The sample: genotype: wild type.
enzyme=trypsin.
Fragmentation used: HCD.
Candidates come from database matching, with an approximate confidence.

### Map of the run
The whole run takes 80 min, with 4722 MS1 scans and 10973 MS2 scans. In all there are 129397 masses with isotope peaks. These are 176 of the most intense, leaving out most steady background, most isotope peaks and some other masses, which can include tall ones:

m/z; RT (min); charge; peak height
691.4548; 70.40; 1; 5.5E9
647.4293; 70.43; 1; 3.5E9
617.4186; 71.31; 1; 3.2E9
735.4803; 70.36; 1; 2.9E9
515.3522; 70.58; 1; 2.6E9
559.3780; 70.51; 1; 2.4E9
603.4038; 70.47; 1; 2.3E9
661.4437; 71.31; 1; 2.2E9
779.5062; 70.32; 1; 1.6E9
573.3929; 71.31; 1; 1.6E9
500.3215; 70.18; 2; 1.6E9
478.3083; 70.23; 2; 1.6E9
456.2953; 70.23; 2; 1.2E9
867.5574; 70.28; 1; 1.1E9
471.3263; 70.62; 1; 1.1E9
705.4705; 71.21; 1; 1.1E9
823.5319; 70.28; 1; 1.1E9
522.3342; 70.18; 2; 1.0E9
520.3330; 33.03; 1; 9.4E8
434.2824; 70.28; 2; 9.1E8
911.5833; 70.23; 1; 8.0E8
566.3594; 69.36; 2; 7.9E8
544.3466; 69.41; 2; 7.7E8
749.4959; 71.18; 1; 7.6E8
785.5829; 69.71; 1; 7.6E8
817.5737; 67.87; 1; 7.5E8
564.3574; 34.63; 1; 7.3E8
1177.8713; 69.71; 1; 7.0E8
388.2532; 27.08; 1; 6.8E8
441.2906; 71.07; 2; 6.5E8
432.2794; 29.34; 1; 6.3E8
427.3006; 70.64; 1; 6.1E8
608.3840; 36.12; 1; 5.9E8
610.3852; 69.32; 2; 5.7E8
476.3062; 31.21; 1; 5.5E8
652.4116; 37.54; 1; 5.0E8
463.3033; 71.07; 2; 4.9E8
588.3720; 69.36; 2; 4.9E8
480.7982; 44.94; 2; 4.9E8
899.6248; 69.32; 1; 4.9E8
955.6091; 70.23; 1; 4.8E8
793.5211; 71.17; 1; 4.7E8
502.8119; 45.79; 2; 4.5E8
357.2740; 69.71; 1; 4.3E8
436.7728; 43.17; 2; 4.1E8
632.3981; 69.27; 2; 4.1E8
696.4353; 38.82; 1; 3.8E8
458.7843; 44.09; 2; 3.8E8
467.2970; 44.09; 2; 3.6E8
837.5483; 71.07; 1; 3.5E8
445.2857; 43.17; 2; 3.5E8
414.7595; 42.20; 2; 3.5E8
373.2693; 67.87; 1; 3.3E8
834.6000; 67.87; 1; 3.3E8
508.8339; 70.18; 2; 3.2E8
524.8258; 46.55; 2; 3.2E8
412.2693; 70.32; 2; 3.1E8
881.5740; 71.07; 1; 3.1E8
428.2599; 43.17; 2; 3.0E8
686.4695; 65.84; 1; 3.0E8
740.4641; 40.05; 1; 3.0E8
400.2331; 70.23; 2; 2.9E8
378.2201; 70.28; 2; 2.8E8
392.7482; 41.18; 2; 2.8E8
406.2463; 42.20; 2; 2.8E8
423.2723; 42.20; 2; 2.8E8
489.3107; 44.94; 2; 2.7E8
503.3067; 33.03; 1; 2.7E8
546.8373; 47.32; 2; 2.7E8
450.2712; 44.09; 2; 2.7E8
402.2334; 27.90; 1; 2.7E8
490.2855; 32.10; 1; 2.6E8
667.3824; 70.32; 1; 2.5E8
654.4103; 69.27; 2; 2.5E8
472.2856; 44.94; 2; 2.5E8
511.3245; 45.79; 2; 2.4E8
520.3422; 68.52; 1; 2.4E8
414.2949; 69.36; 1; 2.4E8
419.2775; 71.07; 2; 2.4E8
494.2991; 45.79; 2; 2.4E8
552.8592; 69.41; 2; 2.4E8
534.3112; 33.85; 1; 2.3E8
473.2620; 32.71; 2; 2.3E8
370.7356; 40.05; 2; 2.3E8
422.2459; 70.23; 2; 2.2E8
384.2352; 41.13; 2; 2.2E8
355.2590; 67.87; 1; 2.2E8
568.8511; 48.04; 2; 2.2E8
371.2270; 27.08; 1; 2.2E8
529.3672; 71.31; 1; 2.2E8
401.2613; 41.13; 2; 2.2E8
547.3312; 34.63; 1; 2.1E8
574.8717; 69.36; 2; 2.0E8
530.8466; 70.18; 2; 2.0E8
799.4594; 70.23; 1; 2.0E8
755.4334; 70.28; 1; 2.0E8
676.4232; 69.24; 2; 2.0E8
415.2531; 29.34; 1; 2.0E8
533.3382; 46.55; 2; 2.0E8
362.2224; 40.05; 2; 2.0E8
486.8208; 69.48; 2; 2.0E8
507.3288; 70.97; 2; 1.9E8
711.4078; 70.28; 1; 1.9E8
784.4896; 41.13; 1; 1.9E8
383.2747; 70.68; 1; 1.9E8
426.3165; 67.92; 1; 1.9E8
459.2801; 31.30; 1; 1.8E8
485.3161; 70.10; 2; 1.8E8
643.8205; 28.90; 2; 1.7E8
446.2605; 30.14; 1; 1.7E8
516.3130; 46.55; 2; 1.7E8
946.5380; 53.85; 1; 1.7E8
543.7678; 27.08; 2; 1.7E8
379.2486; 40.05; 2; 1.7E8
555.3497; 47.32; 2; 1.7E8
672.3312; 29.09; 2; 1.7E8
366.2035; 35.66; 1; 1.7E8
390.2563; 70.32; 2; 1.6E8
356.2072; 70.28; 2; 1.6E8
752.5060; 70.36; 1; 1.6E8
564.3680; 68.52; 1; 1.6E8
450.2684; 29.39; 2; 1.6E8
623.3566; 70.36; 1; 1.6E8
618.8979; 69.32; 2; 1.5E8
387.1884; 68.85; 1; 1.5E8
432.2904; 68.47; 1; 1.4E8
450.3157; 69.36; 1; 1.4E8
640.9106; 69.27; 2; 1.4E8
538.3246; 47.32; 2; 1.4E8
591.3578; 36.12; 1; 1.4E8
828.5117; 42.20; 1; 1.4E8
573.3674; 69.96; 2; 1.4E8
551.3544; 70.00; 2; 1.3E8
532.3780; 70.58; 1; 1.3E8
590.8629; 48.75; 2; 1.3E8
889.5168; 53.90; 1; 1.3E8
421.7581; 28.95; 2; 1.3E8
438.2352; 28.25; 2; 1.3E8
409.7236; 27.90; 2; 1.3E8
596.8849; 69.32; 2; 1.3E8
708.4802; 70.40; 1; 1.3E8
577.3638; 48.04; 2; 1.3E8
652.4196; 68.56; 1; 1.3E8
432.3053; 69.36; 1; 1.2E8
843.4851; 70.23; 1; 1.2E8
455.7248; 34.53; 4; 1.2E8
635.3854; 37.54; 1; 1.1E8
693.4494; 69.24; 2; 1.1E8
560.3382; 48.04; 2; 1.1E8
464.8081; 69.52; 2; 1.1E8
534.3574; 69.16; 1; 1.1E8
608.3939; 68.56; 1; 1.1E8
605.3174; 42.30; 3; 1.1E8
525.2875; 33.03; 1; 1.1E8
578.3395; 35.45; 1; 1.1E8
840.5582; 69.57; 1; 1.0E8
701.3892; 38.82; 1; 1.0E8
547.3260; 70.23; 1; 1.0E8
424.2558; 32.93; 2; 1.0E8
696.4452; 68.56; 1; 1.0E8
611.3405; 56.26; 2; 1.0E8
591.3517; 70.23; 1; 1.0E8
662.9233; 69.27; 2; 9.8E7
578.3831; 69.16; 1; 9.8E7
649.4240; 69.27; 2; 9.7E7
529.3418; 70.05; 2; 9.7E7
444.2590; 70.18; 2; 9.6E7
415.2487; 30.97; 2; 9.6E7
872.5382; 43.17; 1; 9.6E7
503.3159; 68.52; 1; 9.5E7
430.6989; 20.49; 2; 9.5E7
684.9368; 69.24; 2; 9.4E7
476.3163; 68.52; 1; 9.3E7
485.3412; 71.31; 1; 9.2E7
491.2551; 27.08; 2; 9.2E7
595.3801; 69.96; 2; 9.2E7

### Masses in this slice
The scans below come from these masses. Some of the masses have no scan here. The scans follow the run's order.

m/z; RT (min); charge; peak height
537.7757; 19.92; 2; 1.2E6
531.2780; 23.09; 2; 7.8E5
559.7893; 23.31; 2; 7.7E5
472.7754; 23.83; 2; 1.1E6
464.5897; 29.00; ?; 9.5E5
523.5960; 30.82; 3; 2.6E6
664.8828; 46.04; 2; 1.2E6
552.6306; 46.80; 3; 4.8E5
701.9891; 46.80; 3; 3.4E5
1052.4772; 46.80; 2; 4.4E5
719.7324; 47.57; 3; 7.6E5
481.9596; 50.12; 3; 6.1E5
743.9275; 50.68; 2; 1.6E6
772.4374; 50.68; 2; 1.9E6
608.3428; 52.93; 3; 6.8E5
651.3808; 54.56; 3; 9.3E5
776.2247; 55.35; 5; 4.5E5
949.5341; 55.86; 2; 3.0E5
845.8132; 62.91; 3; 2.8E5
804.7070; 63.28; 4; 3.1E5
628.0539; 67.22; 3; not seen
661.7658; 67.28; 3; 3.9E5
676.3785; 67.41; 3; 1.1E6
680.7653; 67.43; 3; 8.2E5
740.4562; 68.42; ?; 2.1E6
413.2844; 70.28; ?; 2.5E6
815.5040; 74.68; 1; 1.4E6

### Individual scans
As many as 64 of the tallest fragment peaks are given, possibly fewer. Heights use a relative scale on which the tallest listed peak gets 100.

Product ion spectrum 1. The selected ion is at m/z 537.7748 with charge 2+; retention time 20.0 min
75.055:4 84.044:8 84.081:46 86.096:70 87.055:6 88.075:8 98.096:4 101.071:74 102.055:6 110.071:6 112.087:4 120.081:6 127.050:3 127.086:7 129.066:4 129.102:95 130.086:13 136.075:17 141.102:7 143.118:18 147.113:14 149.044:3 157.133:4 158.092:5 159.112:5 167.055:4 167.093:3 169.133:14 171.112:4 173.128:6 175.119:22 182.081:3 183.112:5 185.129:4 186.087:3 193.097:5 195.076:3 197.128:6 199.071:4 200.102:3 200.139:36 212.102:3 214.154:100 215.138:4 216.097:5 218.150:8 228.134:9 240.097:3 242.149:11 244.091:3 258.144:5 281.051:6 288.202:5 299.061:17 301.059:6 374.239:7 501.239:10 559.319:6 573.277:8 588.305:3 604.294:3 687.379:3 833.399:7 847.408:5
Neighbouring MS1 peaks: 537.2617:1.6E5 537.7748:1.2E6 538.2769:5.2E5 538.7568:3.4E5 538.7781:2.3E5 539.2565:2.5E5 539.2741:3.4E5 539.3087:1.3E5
Peaks accounted for: 84.044 (Imm-Q-17), 84.081 (Imm-K-17), 86.096 (Imm-L/I), 101.071 (a1), 129.066 (b1), 129.102 (y1-18), 130.086 (y1-17), 147.113 (y1), 200.139 (y2-18), 214.154 (a2), 218.150 (y2), 228.134 (int. GVA), 242.149 (b2), 374.239 (y4), 604.294 (y6), 833.399 (y8)
Likeliest peptide: (cam)-ALTQDDGVAK, more likely than not

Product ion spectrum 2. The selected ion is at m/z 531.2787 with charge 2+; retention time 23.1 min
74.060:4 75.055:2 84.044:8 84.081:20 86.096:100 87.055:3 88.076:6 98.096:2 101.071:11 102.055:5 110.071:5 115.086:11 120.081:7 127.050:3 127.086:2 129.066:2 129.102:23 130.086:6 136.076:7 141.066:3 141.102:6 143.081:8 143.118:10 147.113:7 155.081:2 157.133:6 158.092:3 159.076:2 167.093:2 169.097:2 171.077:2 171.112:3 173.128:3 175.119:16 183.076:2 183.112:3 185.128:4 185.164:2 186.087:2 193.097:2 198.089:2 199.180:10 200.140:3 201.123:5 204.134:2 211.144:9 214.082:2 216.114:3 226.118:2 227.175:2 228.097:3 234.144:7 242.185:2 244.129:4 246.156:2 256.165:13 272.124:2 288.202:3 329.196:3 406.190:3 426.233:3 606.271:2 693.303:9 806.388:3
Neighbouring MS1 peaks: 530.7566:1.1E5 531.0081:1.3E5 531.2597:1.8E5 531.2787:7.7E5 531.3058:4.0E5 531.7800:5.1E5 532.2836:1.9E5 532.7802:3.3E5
Peaks accounted for: 84.044 (Imm-E-18), 84.081 (Imm-K-17), 86.096 (Imm-L/I), 102.055 (Imm-E), 115.086 (a2), 129.102 (y1-18), 130.086 (y1-17), 141.066 (int. SA-18), 143.081 (b2), 147.113 (y1), 157.133 (int. AI-28), 159.076 (int. SA), 173.128 (int. IS-28), 183.112 (int. IS-18), 185.128 (int. AI), 199.180 (int. II-28), 201.123 (int. IS), 227.175 (int. II), 234.144 (y2), 256.165 (b3), 406.190 (y4), 606.271 (y6), 693.303 (y7), 806.388 (y8)
Likeliest peptide: AAIISAEGDSK, almost certain

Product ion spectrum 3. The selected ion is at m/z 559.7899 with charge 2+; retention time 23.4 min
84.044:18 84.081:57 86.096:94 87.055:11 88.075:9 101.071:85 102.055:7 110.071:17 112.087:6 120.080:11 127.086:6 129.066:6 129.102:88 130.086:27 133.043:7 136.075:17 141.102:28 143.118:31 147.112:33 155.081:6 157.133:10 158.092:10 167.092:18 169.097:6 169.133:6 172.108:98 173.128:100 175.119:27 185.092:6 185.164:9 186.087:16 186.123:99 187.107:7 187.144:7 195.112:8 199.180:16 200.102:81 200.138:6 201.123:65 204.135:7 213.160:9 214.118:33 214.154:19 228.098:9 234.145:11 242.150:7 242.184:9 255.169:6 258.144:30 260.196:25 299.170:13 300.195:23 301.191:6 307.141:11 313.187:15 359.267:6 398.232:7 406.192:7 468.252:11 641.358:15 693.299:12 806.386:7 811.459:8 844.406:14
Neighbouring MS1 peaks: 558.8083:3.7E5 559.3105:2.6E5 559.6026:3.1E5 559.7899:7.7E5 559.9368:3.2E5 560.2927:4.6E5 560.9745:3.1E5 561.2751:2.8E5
Against scan 2, the neutral mass is about 57.02 Da heavier. Shared peaks include that scan's y1, y2, y4, y7 and y8. Shifted by that mass: scan 2's b2 to 200.102, b3 to 313.187.
Peaks accounted for: 84.044 (Imm-E-18), 84.081 (Imm-K-17), 86.096 (Imm-L/I), 101.071 (a1), 102.055 (Imm-E), 129.066 (b1), 129.102 (y1-18), 130.086 (y1-17), 147.112 (y1), 172.108 (a2), 200.102 (b2), 234.145 (y2), 313.187 (b3), 406.192 (y4), 693.299 (y7), 806.386 (y8)
Likeliest peptide: (cam)-AAIISAEGDSK, highly likely

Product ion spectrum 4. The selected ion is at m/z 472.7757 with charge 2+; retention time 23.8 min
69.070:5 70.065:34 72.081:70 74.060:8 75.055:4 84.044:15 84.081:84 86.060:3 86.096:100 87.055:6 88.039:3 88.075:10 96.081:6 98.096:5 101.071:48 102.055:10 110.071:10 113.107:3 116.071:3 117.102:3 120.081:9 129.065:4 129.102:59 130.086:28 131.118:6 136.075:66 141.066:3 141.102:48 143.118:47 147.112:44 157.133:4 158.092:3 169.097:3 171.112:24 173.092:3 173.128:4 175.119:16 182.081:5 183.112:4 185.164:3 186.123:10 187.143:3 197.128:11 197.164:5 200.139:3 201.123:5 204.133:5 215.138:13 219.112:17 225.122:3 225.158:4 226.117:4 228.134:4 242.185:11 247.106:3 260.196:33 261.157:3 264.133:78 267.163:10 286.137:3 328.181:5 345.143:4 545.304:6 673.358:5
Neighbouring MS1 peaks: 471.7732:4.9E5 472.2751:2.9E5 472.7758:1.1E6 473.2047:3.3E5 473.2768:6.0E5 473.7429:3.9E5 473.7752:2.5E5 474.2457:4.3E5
Peaks accounted for: no ion series assigned
Likeliest peptide: no reliable match

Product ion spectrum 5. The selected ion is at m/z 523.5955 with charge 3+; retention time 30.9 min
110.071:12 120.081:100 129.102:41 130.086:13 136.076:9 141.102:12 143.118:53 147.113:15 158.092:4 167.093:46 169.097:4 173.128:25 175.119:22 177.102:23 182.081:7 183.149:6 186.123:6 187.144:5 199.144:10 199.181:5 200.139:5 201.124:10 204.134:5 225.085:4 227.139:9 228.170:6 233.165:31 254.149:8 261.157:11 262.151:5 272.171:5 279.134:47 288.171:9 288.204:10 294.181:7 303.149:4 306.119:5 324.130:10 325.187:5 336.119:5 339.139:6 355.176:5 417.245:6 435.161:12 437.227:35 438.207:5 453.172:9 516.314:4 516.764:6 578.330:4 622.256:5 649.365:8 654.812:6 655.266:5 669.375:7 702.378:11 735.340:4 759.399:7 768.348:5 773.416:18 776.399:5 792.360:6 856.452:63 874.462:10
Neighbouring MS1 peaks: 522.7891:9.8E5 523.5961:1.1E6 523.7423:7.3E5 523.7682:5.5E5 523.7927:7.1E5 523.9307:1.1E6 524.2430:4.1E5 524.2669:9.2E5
Peaks accounted for: 110.071 (Imm-H), 120.081 (Imm-F), 158.092 (y1-17), 175.119 (y1), 233.165 (a2), 261.157 (b2), 288.204 (y2), 435.161 (int. EEH(cam)-18), 453.172 (int. EEH(cam)), 516.314 (y4), 516.764 (y9-18^2), 654.812 (y11^2), 702.378 (y6), 759.399 (y7), 792.360 (b6-18), 856.452 (y8)
Likeliest peptide: FLEEH(cam)PGGEEVLR, about even / FLE(cam)EHPGGEEVLR, less likely / FLEE(cam)HPGGEEVLR, less likely

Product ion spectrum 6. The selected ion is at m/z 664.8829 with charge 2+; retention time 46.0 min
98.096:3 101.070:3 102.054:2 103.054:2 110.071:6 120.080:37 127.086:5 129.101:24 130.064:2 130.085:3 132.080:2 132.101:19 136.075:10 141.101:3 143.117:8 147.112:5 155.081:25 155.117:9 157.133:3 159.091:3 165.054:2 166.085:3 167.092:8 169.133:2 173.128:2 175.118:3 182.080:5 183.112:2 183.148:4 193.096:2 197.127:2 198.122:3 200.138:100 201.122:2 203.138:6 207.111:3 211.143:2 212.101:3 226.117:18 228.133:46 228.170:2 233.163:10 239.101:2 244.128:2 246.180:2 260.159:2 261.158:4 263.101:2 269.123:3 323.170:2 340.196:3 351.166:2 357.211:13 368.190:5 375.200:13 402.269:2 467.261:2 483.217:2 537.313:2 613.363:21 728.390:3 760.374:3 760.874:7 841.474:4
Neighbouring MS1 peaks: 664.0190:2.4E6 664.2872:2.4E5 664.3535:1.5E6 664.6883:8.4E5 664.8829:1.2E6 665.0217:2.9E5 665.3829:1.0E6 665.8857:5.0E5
Peaks accounted for: 120.080 (Imm-F), 129.101 (y1-18), 130.085 (y1-17), 147.112 (y1), 200.138 (a2), 212.101 (int. PN), 228.133 (b2), 228.170 (y2-18), 233.163 (int. LF-28), 246.180 (y2), 261.158 (int. LF), 269.123 (int. PNG), 368.190 (int. PNGV), 375.200 (b3), 402.269 (y4), 467.261 (int. PNGVV), 613.363 (y6), 728.390 (y7), 841.474 (y8)
Likeliest peptide: (cam)-GLFIIDPNGVVK, more likely than not

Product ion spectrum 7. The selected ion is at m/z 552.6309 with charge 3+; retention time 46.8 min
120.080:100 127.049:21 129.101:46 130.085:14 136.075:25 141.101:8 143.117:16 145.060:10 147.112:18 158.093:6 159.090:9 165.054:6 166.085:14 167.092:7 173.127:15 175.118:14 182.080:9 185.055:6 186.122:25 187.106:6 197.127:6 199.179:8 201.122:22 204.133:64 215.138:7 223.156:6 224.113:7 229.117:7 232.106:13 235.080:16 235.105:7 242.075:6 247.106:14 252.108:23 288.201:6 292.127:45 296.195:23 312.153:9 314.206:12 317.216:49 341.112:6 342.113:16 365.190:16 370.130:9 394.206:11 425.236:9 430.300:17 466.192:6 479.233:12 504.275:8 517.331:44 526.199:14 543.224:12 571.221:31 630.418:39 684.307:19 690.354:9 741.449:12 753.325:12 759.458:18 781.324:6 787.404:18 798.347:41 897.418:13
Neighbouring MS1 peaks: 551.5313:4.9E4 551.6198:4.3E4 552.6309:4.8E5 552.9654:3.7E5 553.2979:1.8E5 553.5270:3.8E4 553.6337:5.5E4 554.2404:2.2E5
Peaks accounted for: 120.080 (Imm-F), 129.101 (y1-18), 130.085 (y1-17), 145.060 (a1), 147.112 (y1), 173.127 (int. LS-28), 186.122 (y2-18), 187.106 (y2-17), 201.122 (int. LS), 204.133 (y2), 224.113 (int. NH-28), 229.117 (int. VE), 252.108 (int. NH), 292.127 (a2), 296.195 (int. LSL-18), 314.206 (int. LSL), 317.216 (y3), 365.190 (int. NHI), 430.300 (y4), 479.233 (int. NHIN), 517.331 (y5), 543.224 (a4), 571.221 (b4), 630.418 (y6), 684.307 (b5), 741.449 (y7-18), 759.458 (y7), 781.324 (b6-17), 798.347 (b6), 897.418 (b7)
Likeliest peptide: (cam)-DFNHINVELSLLGK, about even / DFNH(cam)INVELSLLGK, less likely

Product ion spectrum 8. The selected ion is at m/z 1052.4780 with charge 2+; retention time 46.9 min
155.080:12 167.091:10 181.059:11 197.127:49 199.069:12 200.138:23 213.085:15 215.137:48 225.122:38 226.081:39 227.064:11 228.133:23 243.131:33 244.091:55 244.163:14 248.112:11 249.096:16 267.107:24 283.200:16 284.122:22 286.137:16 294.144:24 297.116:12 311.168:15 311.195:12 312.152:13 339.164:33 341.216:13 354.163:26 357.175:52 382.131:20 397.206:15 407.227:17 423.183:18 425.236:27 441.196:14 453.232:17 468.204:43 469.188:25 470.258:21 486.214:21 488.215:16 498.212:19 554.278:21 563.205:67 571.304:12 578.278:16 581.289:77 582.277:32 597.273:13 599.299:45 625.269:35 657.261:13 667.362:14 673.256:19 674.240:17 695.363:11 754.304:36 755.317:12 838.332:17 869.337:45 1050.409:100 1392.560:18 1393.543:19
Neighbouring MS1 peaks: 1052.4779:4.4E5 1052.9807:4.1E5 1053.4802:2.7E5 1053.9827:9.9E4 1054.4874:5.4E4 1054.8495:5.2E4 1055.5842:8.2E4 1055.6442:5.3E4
Peaks accounted for: 215.137 (a2), 225.122 (b2-18), 243.131 (b2), 339.164 (int. IEN-18), 341.216 (int. NLI), 354.163 (b3-18), 357.175 (int. IEN), 382.131 (int. HED), 468.204 (b4-18), 469.188 (b4-17), 470.258 (int. IENL), 486.214 (b4), 563.205 (y4), 571.304 (a5), 581.289 (b5-18), 582.277 (b5-17), 599.299 (b5), 625.269 (int. PDFQH), 673.256 (y5-18), 674.240 (y5-17), 695.363 (b6-17), 838.332 (y6), 1050.409 (y8), 1392.560 (y11)
Likeliest peptide: EIENLILNDPDFQHEDY, highly likely

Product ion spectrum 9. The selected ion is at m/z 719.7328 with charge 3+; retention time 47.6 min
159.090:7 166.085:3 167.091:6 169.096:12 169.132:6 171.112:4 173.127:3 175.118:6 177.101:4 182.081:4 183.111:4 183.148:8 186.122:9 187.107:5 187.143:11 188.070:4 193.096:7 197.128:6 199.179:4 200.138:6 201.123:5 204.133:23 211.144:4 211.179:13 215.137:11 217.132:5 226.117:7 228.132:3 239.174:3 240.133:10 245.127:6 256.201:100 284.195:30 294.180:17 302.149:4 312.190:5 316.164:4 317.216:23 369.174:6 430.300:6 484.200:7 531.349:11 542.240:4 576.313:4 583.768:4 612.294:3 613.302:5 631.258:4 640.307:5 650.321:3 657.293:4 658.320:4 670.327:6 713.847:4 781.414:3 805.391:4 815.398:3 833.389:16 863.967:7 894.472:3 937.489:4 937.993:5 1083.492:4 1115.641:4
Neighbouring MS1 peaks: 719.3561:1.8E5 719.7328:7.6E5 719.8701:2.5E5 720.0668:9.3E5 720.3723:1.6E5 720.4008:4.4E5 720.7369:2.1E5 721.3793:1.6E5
Peaks accounted for: 169.096 (int. PA), 171.112 (b1), 186.122 (y2-18), 187.107 (y2-17), 187.143 (int. IT-28), 197.128 (int. IT-18), 204.133 (y2), 215.137 (int. IT), 217.132 (int. FP-28), 240.133 (int. PAA), 245.127 (int. FP), 256.201 (a2), 284.195 (b2), 316.164 (int. FPA), 317.216 (y3), 369.174 (int. PAAE), 430.300 (y4), 484.200 (int. PAAED), 531.349 (y5), 576.313 (y16^3), 612.294 (int. PAAEDK), 781.414 (b7-18), 863.967 (y16^2), 937.489 (y17^2), 937.993 (y17^2+i)
Likeliest peptide: (cam)-IIFPAAEDKDQDLITIIGK, about even

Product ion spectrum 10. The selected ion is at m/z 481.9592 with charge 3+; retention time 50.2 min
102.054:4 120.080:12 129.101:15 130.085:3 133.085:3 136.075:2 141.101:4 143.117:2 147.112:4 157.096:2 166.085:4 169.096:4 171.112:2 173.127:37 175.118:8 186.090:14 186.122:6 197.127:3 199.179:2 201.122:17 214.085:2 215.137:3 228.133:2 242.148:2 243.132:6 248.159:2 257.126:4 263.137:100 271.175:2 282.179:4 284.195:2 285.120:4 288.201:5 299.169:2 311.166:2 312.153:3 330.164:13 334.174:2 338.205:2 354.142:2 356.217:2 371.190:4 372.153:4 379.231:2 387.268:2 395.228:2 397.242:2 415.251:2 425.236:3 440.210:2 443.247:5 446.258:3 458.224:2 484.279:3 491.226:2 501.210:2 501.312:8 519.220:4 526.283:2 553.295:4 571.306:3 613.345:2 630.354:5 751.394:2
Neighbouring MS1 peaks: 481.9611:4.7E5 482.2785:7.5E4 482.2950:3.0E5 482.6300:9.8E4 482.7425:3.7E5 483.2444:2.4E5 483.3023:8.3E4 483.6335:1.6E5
Peaks accounted for: 102.054 (Imm-E), 120.080 (Imm-F), 175.118 (y1), 186.122 (a2), 271.175 (y2-17), 288.201 (y2), 387.268 (y3), 501.312 (y4), 630.354 (y5)
Likeliest peptide: (cam)-GVLKVFLENVIR, less likely / (cam)-GVLKVFLENVLR, less likely

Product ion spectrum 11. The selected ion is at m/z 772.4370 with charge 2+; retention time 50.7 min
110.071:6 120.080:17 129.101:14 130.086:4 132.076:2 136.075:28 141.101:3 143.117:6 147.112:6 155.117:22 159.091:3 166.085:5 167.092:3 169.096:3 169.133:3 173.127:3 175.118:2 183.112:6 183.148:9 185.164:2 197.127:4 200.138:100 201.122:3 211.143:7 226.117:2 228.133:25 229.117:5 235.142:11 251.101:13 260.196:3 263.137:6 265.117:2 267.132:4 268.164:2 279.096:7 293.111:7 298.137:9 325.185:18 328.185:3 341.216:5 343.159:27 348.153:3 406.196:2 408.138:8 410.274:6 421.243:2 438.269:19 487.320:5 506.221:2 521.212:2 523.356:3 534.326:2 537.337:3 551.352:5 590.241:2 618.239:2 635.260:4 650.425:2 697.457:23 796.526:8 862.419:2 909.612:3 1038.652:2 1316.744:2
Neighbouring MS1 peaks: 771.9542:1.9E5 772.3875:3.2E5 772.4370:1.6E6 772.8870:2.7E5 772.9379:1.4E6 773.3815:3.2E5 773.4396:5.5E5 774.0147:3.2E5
Peaks accounted for: 129.101 (y1-18), 130.086 (y1-17), 136.075 (Imm-Y), 147.112 (y1), 169.133 (int. VP-28), 183.148 (int. PI-28), 197.127 (int. VP), 200.138 (a2), 201.122 (int. ID-28), 211.143 (int. PI), 228.133 (b2), 229.117 (int. ID), 251.101 (int. DY-28), 260.196 (y2), 265.117 (int. YE-28), 279.096 (int. DY), 293.111 (int. YE), 325.185 (int. PIN), 341.216 (int. INL), 343.159 (b3), 406.196 (int. YEI), 408.138 (int. DYE), 438.269 (int. PINL), 487.320 (y4), 506.221 (b4), 551.352 (int. PINLI), 635.260 (b5), 697.457 (y6), 796.526 (y7), 909.612 (y8), 1038.652 (y9), 1316.744 (y11)
Likeliest peptide: (cam)-GIDYEIVPINLIK, more likely than not

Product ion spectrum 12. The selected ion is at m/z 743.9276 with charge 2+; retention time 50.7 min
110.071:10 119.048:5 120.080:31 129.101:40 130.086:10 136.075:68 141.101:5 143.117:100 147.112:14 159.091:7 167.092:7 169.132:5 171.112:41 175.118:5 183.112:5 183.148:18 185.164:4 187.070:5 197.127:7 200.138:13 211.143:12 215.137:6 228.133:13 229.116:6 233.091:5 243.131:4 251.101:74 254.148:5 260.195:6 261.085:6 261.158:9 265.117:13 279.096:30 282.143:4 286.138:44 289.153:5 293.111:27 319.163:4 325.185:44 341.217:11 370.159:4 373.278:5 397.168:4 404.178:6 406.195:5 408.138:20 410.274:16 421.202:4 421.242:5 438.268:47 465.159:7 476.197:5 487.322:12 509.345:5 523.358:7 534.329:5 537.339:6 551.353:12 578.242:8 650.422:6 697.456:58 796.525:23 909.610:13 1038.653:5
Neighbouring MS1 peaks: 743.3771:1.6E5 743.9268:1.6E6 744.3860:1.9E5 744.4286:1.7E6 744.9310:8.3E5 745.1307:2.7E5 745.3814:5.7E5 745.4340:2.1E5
Peaks accounted for: 129.101 (y1-18), 130.086 (y1-17), 136.075 (Imm-Y), 143.117 (a2), 147.112 (y1), 171.112 (b2), 260.195 (y2), 286.138 (b3), 325.185 (int. PIN), 341.217 (int. INL), 373.278 (y3), 406.195 (int. YEI), 408.138 (int. DYE), 438.268 (int. PINL), 487.322 (y4), 551.353 (int. PINLI), 578.242 (b5), 697.456 (y6), 796.525 (y7), 909.610 (y8), 1038.653 (y9)
Likeliest peptide: GIDYEIVPINLIK, almost certain

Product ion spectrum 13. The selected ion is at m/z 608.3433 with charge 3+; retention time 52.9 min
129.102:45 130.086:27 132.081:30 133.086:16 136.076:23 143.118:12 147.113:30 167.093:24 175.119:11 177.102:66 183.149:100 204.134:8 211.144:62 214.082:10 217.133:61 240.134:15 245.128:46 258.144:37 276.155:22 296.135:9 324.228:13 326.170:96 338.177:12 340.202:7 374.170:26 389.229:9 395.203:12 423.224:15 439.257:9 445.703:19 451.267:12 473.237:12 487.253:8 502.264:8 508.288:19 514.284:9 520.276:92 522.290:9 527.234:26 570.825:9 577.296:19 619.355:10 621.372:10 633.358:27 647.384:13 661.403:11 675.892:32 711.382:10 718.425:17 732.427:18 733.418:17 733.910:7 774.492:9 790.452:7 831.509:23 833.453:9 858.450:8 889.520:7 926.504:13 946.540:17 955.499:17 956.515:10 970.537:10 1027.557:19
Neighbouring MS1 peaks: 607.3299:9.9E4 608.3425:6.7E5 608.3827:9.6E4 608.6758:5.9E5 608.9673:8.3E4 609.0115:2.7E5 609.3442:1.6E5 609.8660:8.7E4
Peaks accounted for: 129.102 (y1-18), 130.086 (y1-17), 147.113 (y1), 217.133 (a2), 245.128 (b2), 258.144 (y2-18), 276.155 (y2), 324.228 (int. PLI), 326.170 (int. PLD), 340.202 (b3-18), 374.170 (int. PFE), 395.203 (int. TH(cam)V), 423.224 (y3), 439.257 (int. LDPL), 473.237 (b4), 487.253 (int. LPFE), 502.264 (y4-18), 508.288 (int. ITH(cam)V), 514.284 (y8^2), 520.276 (y4), 570.825 (y9^2), 619.355 (int. PLITH(cam)), 633.358 (y5), 675.892 (y11^2), 718.425 (int. PLITH(cam)V), 732.427 (y6), 926.504 (y7), 1027.557 (y8)
Likeliest peptide: FPLDPLITH(cam)VLPFEK, highly likely

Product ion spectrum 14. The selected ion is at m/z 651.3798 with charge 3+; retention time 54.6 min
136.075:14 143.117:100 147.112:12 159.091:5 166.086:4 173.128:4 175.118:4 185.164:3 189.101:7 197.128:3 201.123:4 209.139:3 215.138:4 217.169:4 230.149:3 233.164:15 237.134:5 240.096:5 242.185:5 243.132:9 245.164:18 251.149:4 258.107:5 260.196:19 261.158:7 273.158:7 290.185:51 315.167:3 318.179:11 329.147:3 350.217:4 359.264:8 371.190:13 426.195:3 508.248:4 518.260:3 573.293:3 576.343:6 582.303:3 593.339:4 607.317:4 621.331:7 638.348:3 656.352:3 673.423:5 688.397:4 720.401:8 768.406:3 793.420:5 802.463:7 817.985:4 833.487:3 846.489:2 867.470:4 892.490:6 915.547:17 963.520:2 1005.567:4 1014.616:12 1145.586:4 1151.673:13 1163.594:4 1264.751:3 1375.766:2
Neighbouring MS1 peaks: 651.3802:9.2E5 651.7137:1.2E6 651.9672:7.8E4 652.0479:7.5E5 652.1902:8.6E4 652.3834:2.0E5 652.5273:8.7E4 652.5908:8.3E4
Peaks accounted for: 143.117 (a1), 147.112 (y1), 173.128 (int. SL-28), 201.123 (int. SL), 209.139 (int. HV-28), 215.138 (int. LE-28), 233.164 (int. FL-28), 237.134 (int. HV), 240.096 (int. EQ-18), 242.185 (y2-18), 243.132 (int. LE), 251.149 (int. IH), 258.107 (int. EQ), 260.196 (y2), 261.158 (int. FL), 290.185 (a2), 315.167 (int. NSL), 318.179 (b2), 350.217 (int. IHV), 359.264 (y3), 371.190 (int. LEQ), 508.248 (int. EQIH), 518.260 (int. FLEQ), 576.343 (y10^2), 673.423 (y6), 688.397 (y12-17^2), 802.463 (y7), 915.547 (y8), 1014.616 (y9), 1151.673 (y10), 1264.751 (y11)
Likeliest peptide: (cam)-LFLEQIHVLENSLVLK, more likely than not

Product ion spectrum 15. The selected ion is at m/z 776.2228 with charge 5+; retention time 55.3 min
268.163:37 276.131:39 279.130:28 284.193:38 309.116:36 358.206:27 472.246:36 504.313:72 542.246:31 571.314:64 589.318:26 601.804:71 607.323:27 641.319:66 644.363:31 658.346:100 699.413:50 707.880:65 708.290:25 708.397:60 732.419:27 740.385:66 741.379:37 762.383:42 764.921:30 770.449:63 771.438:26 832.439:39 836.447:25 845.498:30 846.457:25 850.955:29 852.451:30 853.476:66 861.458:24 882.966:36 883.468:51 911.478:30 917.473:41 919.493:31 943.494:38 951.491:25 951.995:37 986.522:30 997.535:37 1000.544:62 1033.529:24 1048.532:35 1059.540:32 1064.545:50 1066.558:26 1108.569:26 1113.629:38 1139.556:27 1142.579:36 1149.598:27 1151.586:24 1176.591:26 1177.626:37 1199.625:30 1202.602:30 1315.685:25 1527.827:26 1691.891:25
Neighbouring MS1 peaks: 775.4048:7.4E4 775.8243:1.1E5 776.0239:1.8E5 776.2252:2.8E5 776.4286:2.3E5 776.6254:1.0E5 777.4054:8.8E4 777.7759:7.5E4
Peaks accounted for: 268.163 (int. PAV), 284.193 (b3), 358.206 (y3), 472.246 (y4), 571.314 (y5), 589.318 (y10^2), 699.413 (y6), 770.449 (y7), 832.439 (y15^2), 853.476 (y8-64), 882.966 (y16^2), 883.468 (y16^2+i), 917.473 (y8), 919.493 (y17-64^2), 951.491 (y17^2), 951.995 (y17^2+i), 1000.544 (y9-64), 1059.540 (b28^3), 1064.545 (y9), 1113.629 (y10-64), 1177.626 (y10)
Likeliest peptide: AVLPAVC(cam)FNRPFLIVIYHTSAQSILFM(ox)AKVNNPK selected as M+2, about even / AVLPAVC(cam)FN(deam)RPFLIVIYHTSAQSILFM(ox)AKVNNPK selected as M+1, less likely

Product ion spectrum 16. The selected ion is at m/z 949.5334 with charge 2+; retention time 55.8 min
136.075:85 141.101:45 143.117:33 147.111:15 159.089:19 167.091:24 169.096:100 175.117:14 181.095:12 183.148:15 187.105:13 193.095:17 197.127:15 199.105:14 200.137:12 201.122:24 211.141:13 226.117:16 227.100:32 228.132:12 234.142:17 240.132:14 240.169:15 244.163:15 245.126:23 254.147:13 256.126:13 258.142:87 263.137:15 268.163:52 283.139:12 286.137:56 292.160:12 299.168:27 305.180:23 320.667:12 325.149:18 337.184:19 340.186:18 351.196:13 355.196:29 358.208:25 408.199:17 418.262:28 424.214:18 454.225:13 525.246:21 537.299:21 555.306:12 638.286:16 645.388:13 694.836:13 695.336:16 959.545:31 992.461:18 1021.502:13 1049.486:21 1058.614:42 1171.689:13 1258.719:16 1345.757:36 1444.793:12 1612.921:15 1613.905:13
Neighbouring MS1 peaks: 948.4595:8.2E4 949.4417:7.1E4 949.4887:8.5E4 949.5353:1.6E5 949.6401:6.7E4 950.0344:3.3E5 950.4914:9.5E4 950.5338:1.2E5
Peaks accounted for: 147.111 (y1), 234.142 (y2), 258.142 (a2), 268.163 (int. PAV), 286.137 (b2), 305.180 (y3), 355.196 (a3), 418.262 (y4), 454.225 (b4), 555.306 (int. PAVSSI), 645.388 (y6), 959.545 (y9), 1058.614 (y10), 1171.689 (y11), 1258.719 (y12), 1345.757 (y13), 1612.921 (y16)
Likeliest peptide: (cam)-VEPAVSSIVNSIQVLASK, more likely than not

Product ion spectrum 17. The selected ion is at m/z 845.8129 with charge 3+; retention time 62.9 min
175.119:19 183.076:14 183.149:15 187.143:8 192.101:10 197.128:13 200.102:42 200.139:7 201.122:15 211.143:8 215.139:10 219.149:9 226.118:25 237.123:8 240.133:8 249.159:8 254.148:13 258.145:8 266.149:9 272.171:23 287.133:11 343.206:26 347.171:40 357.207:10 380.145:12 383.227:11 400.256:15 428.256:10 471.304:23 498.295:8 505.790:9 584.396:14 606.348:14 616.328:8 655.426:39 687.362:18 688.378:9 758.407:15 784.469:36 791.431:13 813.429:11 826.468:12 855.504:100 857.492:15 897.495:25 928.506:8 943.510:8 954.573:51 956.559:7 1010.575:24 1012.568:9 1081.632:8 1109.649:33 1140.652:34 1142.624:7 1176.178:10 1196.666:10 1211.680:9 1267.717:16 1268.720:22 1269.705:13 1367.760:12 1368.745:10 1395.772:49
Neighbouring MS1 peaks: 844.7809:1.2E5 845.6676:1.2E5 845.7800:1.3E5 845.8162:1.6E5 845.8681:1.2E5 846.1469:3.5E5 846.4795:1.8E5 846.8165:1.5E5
Peaks accounted for: 175.119 (y1), 200.102 (int. AQ), 200.139 (int. KA), 226.118 (int. PQ), 240.133 (int. VSA-18), 254.148 (a3), 258.145 (int. VSA), 272.171 (y2), 287.133 (int. SAQ), 343.206 (y3), 428.256 (y8^2), 471.304 (y4), 505.790 (b9^2), 655.426 (y6), 784.469 (y7), 791.431 (b14^2), 826.468 (b7), 855.504 (y8), 897.495 (b8), 954.573 (y9), 1010.575 (b9), 1109.649 (b10), 1140.652 (y10), 1176.178 (y21^2), 1196.666 (b11), 1211.680 (y22^2), 1267.717 (b12), 1268.720 (y11), 1395.772 (b13)
Likeliest peptide: (ac)-AAPQLFRALVSAQWVAEALKAPR, almost certain

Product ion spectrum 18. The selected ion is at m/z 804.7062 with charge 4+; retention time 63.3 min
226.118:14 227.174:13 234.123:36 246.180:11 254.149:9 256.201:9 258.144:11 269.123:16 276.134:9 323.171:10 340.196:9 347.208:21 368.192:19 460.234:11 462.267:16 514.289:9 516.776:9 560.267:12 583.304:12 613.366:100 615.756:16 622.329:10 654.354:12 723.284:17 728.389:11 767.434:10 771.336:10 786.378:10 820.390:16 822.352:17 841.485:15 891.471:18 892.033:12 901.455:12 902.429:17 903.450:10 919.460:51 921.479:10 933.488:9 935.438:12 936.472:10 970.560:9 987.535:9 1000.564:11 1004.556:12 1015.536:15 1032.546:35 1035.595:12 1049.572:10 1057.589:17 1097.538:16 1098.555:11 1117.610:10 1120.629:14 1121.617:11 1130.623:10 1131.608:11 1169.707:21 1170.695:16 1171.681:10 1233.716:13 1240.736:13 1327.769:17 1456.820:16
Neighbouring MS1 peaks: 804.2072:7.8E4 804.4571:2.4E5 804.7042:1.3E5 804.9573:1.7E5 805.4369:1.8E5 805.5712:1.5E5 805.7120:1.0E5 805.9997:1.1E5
Peaks accounted for: 246.180 (y2), 269.123 (int. PNG), 368.192 (int. PNGV), 460.234 (b8^2), 516.776 (b9^2), 613.366 (y6), 728.389 (y7), 820.390 (b7), 841.485 (y8), 891.471 (a8), 901.455 (b8-18), 902.429 (b8-17), 919.460 (b8), 970.560 (y19^2), 1004.556 (a9), 1032.546 (b9), 1121.617 (b21-18^2), 1130.623 (b21^2)
Likeliest peptide: QISRDYGVLLESAGIALRGLFIIDPNGVVK selected as M+2, highly likely

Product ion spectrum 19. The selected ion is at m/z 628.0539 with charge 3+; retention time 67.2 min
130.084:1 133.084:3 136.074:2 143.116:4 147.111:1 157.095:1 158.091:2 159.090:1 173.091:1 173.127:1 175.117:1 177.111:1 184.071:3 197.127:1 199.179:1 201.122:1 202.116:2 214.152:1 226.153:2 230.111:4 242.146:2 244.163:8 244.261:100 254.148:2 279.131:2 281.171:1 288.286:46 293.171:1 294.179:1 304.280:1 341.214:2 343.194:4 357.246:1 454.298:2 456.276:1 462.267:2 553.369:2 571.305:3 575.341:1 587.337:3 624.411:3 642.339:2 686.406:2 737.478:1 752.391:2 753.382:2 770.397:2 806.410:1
Peaks accounted for: 130.084 (y1-17), 143.116 (a1), 147.111 (y1), 214.152 (a2), 242.146 (b2), 294.179 (y2), 341.214 (b3), 454.298 (b4), 462.267 (y4), 553.369 (b5), 624.411 (b6), 737.478 (b7), 806.410 (y7)
Likeliest peptide: (cam)-LAVLVALIILEQSPAFK, about even

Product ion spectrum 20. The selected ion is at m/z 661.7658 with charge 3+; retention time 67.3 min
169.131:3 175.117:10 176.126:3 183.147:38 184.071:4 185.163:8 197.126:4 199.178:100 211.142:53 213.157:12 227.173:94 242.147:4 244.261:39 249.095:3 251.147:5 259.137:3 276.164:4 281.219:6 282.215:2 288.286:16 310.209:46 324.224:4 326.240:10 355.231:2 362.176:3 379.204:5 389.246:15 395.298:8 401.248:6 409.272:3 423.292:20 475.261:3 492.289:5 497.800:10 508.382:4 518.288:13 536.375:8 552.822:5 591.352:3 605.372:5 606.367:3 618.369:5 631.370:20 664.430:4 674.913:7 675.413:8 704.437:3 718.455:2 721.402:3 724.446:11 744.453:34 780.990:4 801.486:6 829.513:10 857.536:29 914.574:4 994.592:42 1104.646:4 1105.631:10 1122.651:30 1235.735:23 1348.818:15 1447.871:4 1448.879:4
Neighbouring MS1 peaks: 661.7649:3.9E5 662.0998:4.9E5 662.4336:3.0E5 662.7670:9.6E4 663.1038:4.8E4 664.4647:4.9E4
Peaks accounted for: 169.131 (int. VP-28), 175.117 (y1), 183.147 (int. PL-28), 185.163 (int. LV-28), 197.126 (int. VP), 199.178 (a2), 211.142 (int. PL), 213.157 (int. LV), 227.173 (b2), 242.147 (int. LQ), 251.147 (int. HL), 259.137 (y2-17), 276.164 (y2), 310.209 (int. LVP), 326.240 (b3), 355.231 (int. LLQ), 379.204 (int. LQH), 389.246 (y3), 395.298 (a4), 423.292 (b4), 492.289 (int. LLQH), 497.800 (y8^2), 508.382 (a5), 518.288 (y4), 536.375 (b5), 552.822 (y9-18^2), 618.369 (y10^2), 631.370 (y5), 664.430 (int. PLVLLQ), 674.913 (y11^2), 675.413 (y11^2+i), 724.446 (y12^2), 744.453 (y6), 780.990 (y13^2), 829.513 (y14^2), 857.536 (y7), 994.592 (y8), 1104.646 (y9-18), 1105.631 (y9-17), 1122.651 (y9), 1235.735 (y10), 1348.818 (y11), 1447.871 (y12), 1448.879 (y12+i)
Likeliest peptide: LLVPLVLLQHLLLELTR, almost certain

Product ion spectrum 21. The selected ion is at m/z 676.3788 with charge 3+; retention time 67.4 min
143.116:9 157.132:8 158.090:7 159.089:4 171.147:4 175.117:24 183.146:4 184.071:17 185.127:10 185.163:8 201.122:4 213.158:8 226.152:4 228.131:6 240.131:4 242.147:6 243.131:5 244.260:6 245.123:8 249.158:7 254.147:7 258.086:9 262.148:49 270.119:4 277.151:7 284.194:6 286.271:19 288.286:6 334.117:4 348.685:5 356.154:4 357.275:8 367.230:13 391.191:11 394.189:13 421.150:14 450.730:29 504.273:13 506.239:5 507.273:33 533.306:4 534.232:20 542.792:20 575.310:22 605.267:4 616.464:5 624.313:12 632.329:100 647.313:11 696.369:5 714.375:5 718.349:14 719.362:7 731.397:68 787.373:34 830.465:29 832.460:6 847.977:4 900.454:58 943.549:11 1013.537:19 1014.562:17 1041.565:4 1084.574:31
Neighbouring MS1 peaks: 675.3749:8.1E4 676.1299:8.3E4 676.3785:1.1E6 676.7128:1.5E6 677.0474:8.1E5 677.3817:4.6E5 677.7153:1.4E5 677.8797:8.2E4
Peaks accounted for: 157.132 (int. IA-28), 158.090 (y1-17), 175.117 (y1), 185.127 (int. IA), 185.163 (int. LV-28), 213.158 (int. LV), 226.152 (a2), 228.131 (int. VGA), 242.147 (int. GAL), 243.131 (int. LE), 245.123 (y2-17), 249.158 (int. YL-28), 254.147 (b2), 258.086 (int. PC(cam)), 262.148 (y2), 277.151 (int. YL), 284.194 (int. ALV), 367.230 (b3), 391.191 (y3), 421.150 (int. PC(cam)Y), 504.273 (y4), 534.232 (int. IPC(cam)Y), 575.310 (y5), 624.313 (b5), 632.329 (y6), 647.313 (int. PC(cam)YLI), 714.375 (y7-17), 718.349 (int. PC(cam)YLIA), 731.397 (y7), 787.373 (b6), 830.465 (y8), 900.454 (b7), 943.549 (y9), 1013.537 (b8), 1084.574 (b9)
Likeliest peptide: (cam)-VPIPC(cam)YLIALVVGALESR, about even

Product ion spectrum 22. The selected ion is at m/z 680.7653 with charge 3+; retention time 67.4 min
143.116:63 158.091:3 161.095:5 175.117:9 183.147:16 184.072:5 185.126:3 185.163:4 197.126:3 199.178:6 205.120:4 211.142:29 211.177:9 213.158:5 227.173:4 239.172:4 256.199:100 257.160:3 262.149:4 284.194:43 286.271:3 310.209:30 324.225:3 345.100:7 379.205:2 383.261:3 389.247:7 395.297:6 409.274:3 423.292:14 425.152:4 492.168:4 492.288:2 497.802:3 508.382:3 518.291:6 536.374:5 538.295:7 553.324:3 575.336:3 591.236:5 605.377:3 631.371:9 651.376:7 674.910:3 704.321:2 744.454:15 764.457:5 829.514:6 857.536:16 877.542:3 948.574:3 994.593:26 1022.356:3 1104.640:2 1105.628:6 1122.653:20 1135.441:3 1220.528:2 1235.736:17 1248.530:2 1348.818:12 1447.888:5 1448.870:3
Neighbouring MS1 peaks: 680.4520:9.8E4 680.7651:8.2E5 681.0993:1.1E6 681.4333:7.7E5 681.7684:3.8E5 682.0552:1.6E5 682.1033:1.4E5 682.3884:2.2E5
Peaks accounted for: 143.116 (a1), 158.091 (y1-17), 175.117 (y1), 183.147 (int. PL-28), 185.163 (int. LV-28), 197.126 (int. VP), 199.178 (int. LL-28), 211.142 (int. PL), 213.158 (int. LV), 227.173 (int. LL), 256.199 (a2), 284.194 (b2), 310.209 (int. LVP), 379.205 (int. LQH), 383.261 (b3), 389.247 (y3), 423.292 (int. LVPL), 492.288 (int. LLQH), 497.802 (y8^2), 518.291 (y4), 536.374 (int. PLVLL), 631.371 (y5), 674.910 (y11^2), 744.454 (y6), 829.514 (y14^2), 857.536 (y7), 994.593 (y8), 1104.640 (y9-18), 1105.628 (y9-17), 1122.653 (y9), 1235.736 (y10), 1348.818 (y11), 1447.888 (y12)
Likeliest peptide: (cam)-LLVPLVLLQHLLLELTR, less likely

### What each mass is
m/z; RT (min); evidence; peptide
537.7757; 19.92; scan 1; (cam)-ALTQDDGVAK (uncertain)
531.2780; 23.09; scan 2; AAIISAEGDSK
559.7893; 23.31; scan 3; (cam)-AAIISAEGDSK
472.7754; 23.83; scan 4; unknown
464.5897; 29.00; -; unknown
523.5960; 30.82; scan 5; FLEEH(cam)PGGEEVLR (uncertain)
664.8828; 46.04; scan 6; (cam)-GLFIIDPNGVVK (uncertain)
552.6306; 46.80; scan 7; (cam)-DFNHINVELSLLGK (uncertain)
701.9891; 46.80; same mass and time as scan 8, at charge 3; EIENLILNDPDFQHEDY
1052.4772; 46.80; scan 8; EIENLILNDPDFQHEDY
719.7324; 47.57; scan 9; (cam)-IIFPAAEDKDQDLITIIGK (only a guess)
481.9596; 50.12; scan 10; (cam)-GVLKVFLENVIR (only a guess)
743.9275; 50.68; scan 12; GIDYEIVPINLIK
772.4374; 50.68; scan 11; (cam)-GIDYEIVPINLIK (uncertain)
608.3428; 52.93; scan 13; FPLDPLITH(cam)VLPFEK
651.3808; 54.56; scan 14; (cam)-LFLEQIHVLENSLVLK (uncertain)
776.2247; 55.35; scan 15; AVLPAVC(cam)FNRPFLIVIYHTSAQSILFM(ox)AKVNNPK selected as M+2 (uncertain)
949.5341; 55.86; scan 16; (cam)-VEPAVSSIVNSIQVLASK (uncertain)
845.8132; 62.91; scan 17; (ac)-AAPQLFRALVSAQWVAEALKAPR
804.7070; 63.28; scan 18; QISRDYGVLLESAGIALRGLFIIDPNGVVK selected as M+2
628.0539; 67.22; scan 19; (cam)-LAVLVALIILEQSPAFK (only a guess)
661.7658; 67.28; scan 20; LLVPLVLLQHLLLELTR
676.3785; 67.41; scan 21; (cam)-VPIPC(cam)YLIALVVGALESR (only a guess)
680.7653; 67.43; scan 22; (cam)-LLVPLVLLQHLLLELTR (only a guess)
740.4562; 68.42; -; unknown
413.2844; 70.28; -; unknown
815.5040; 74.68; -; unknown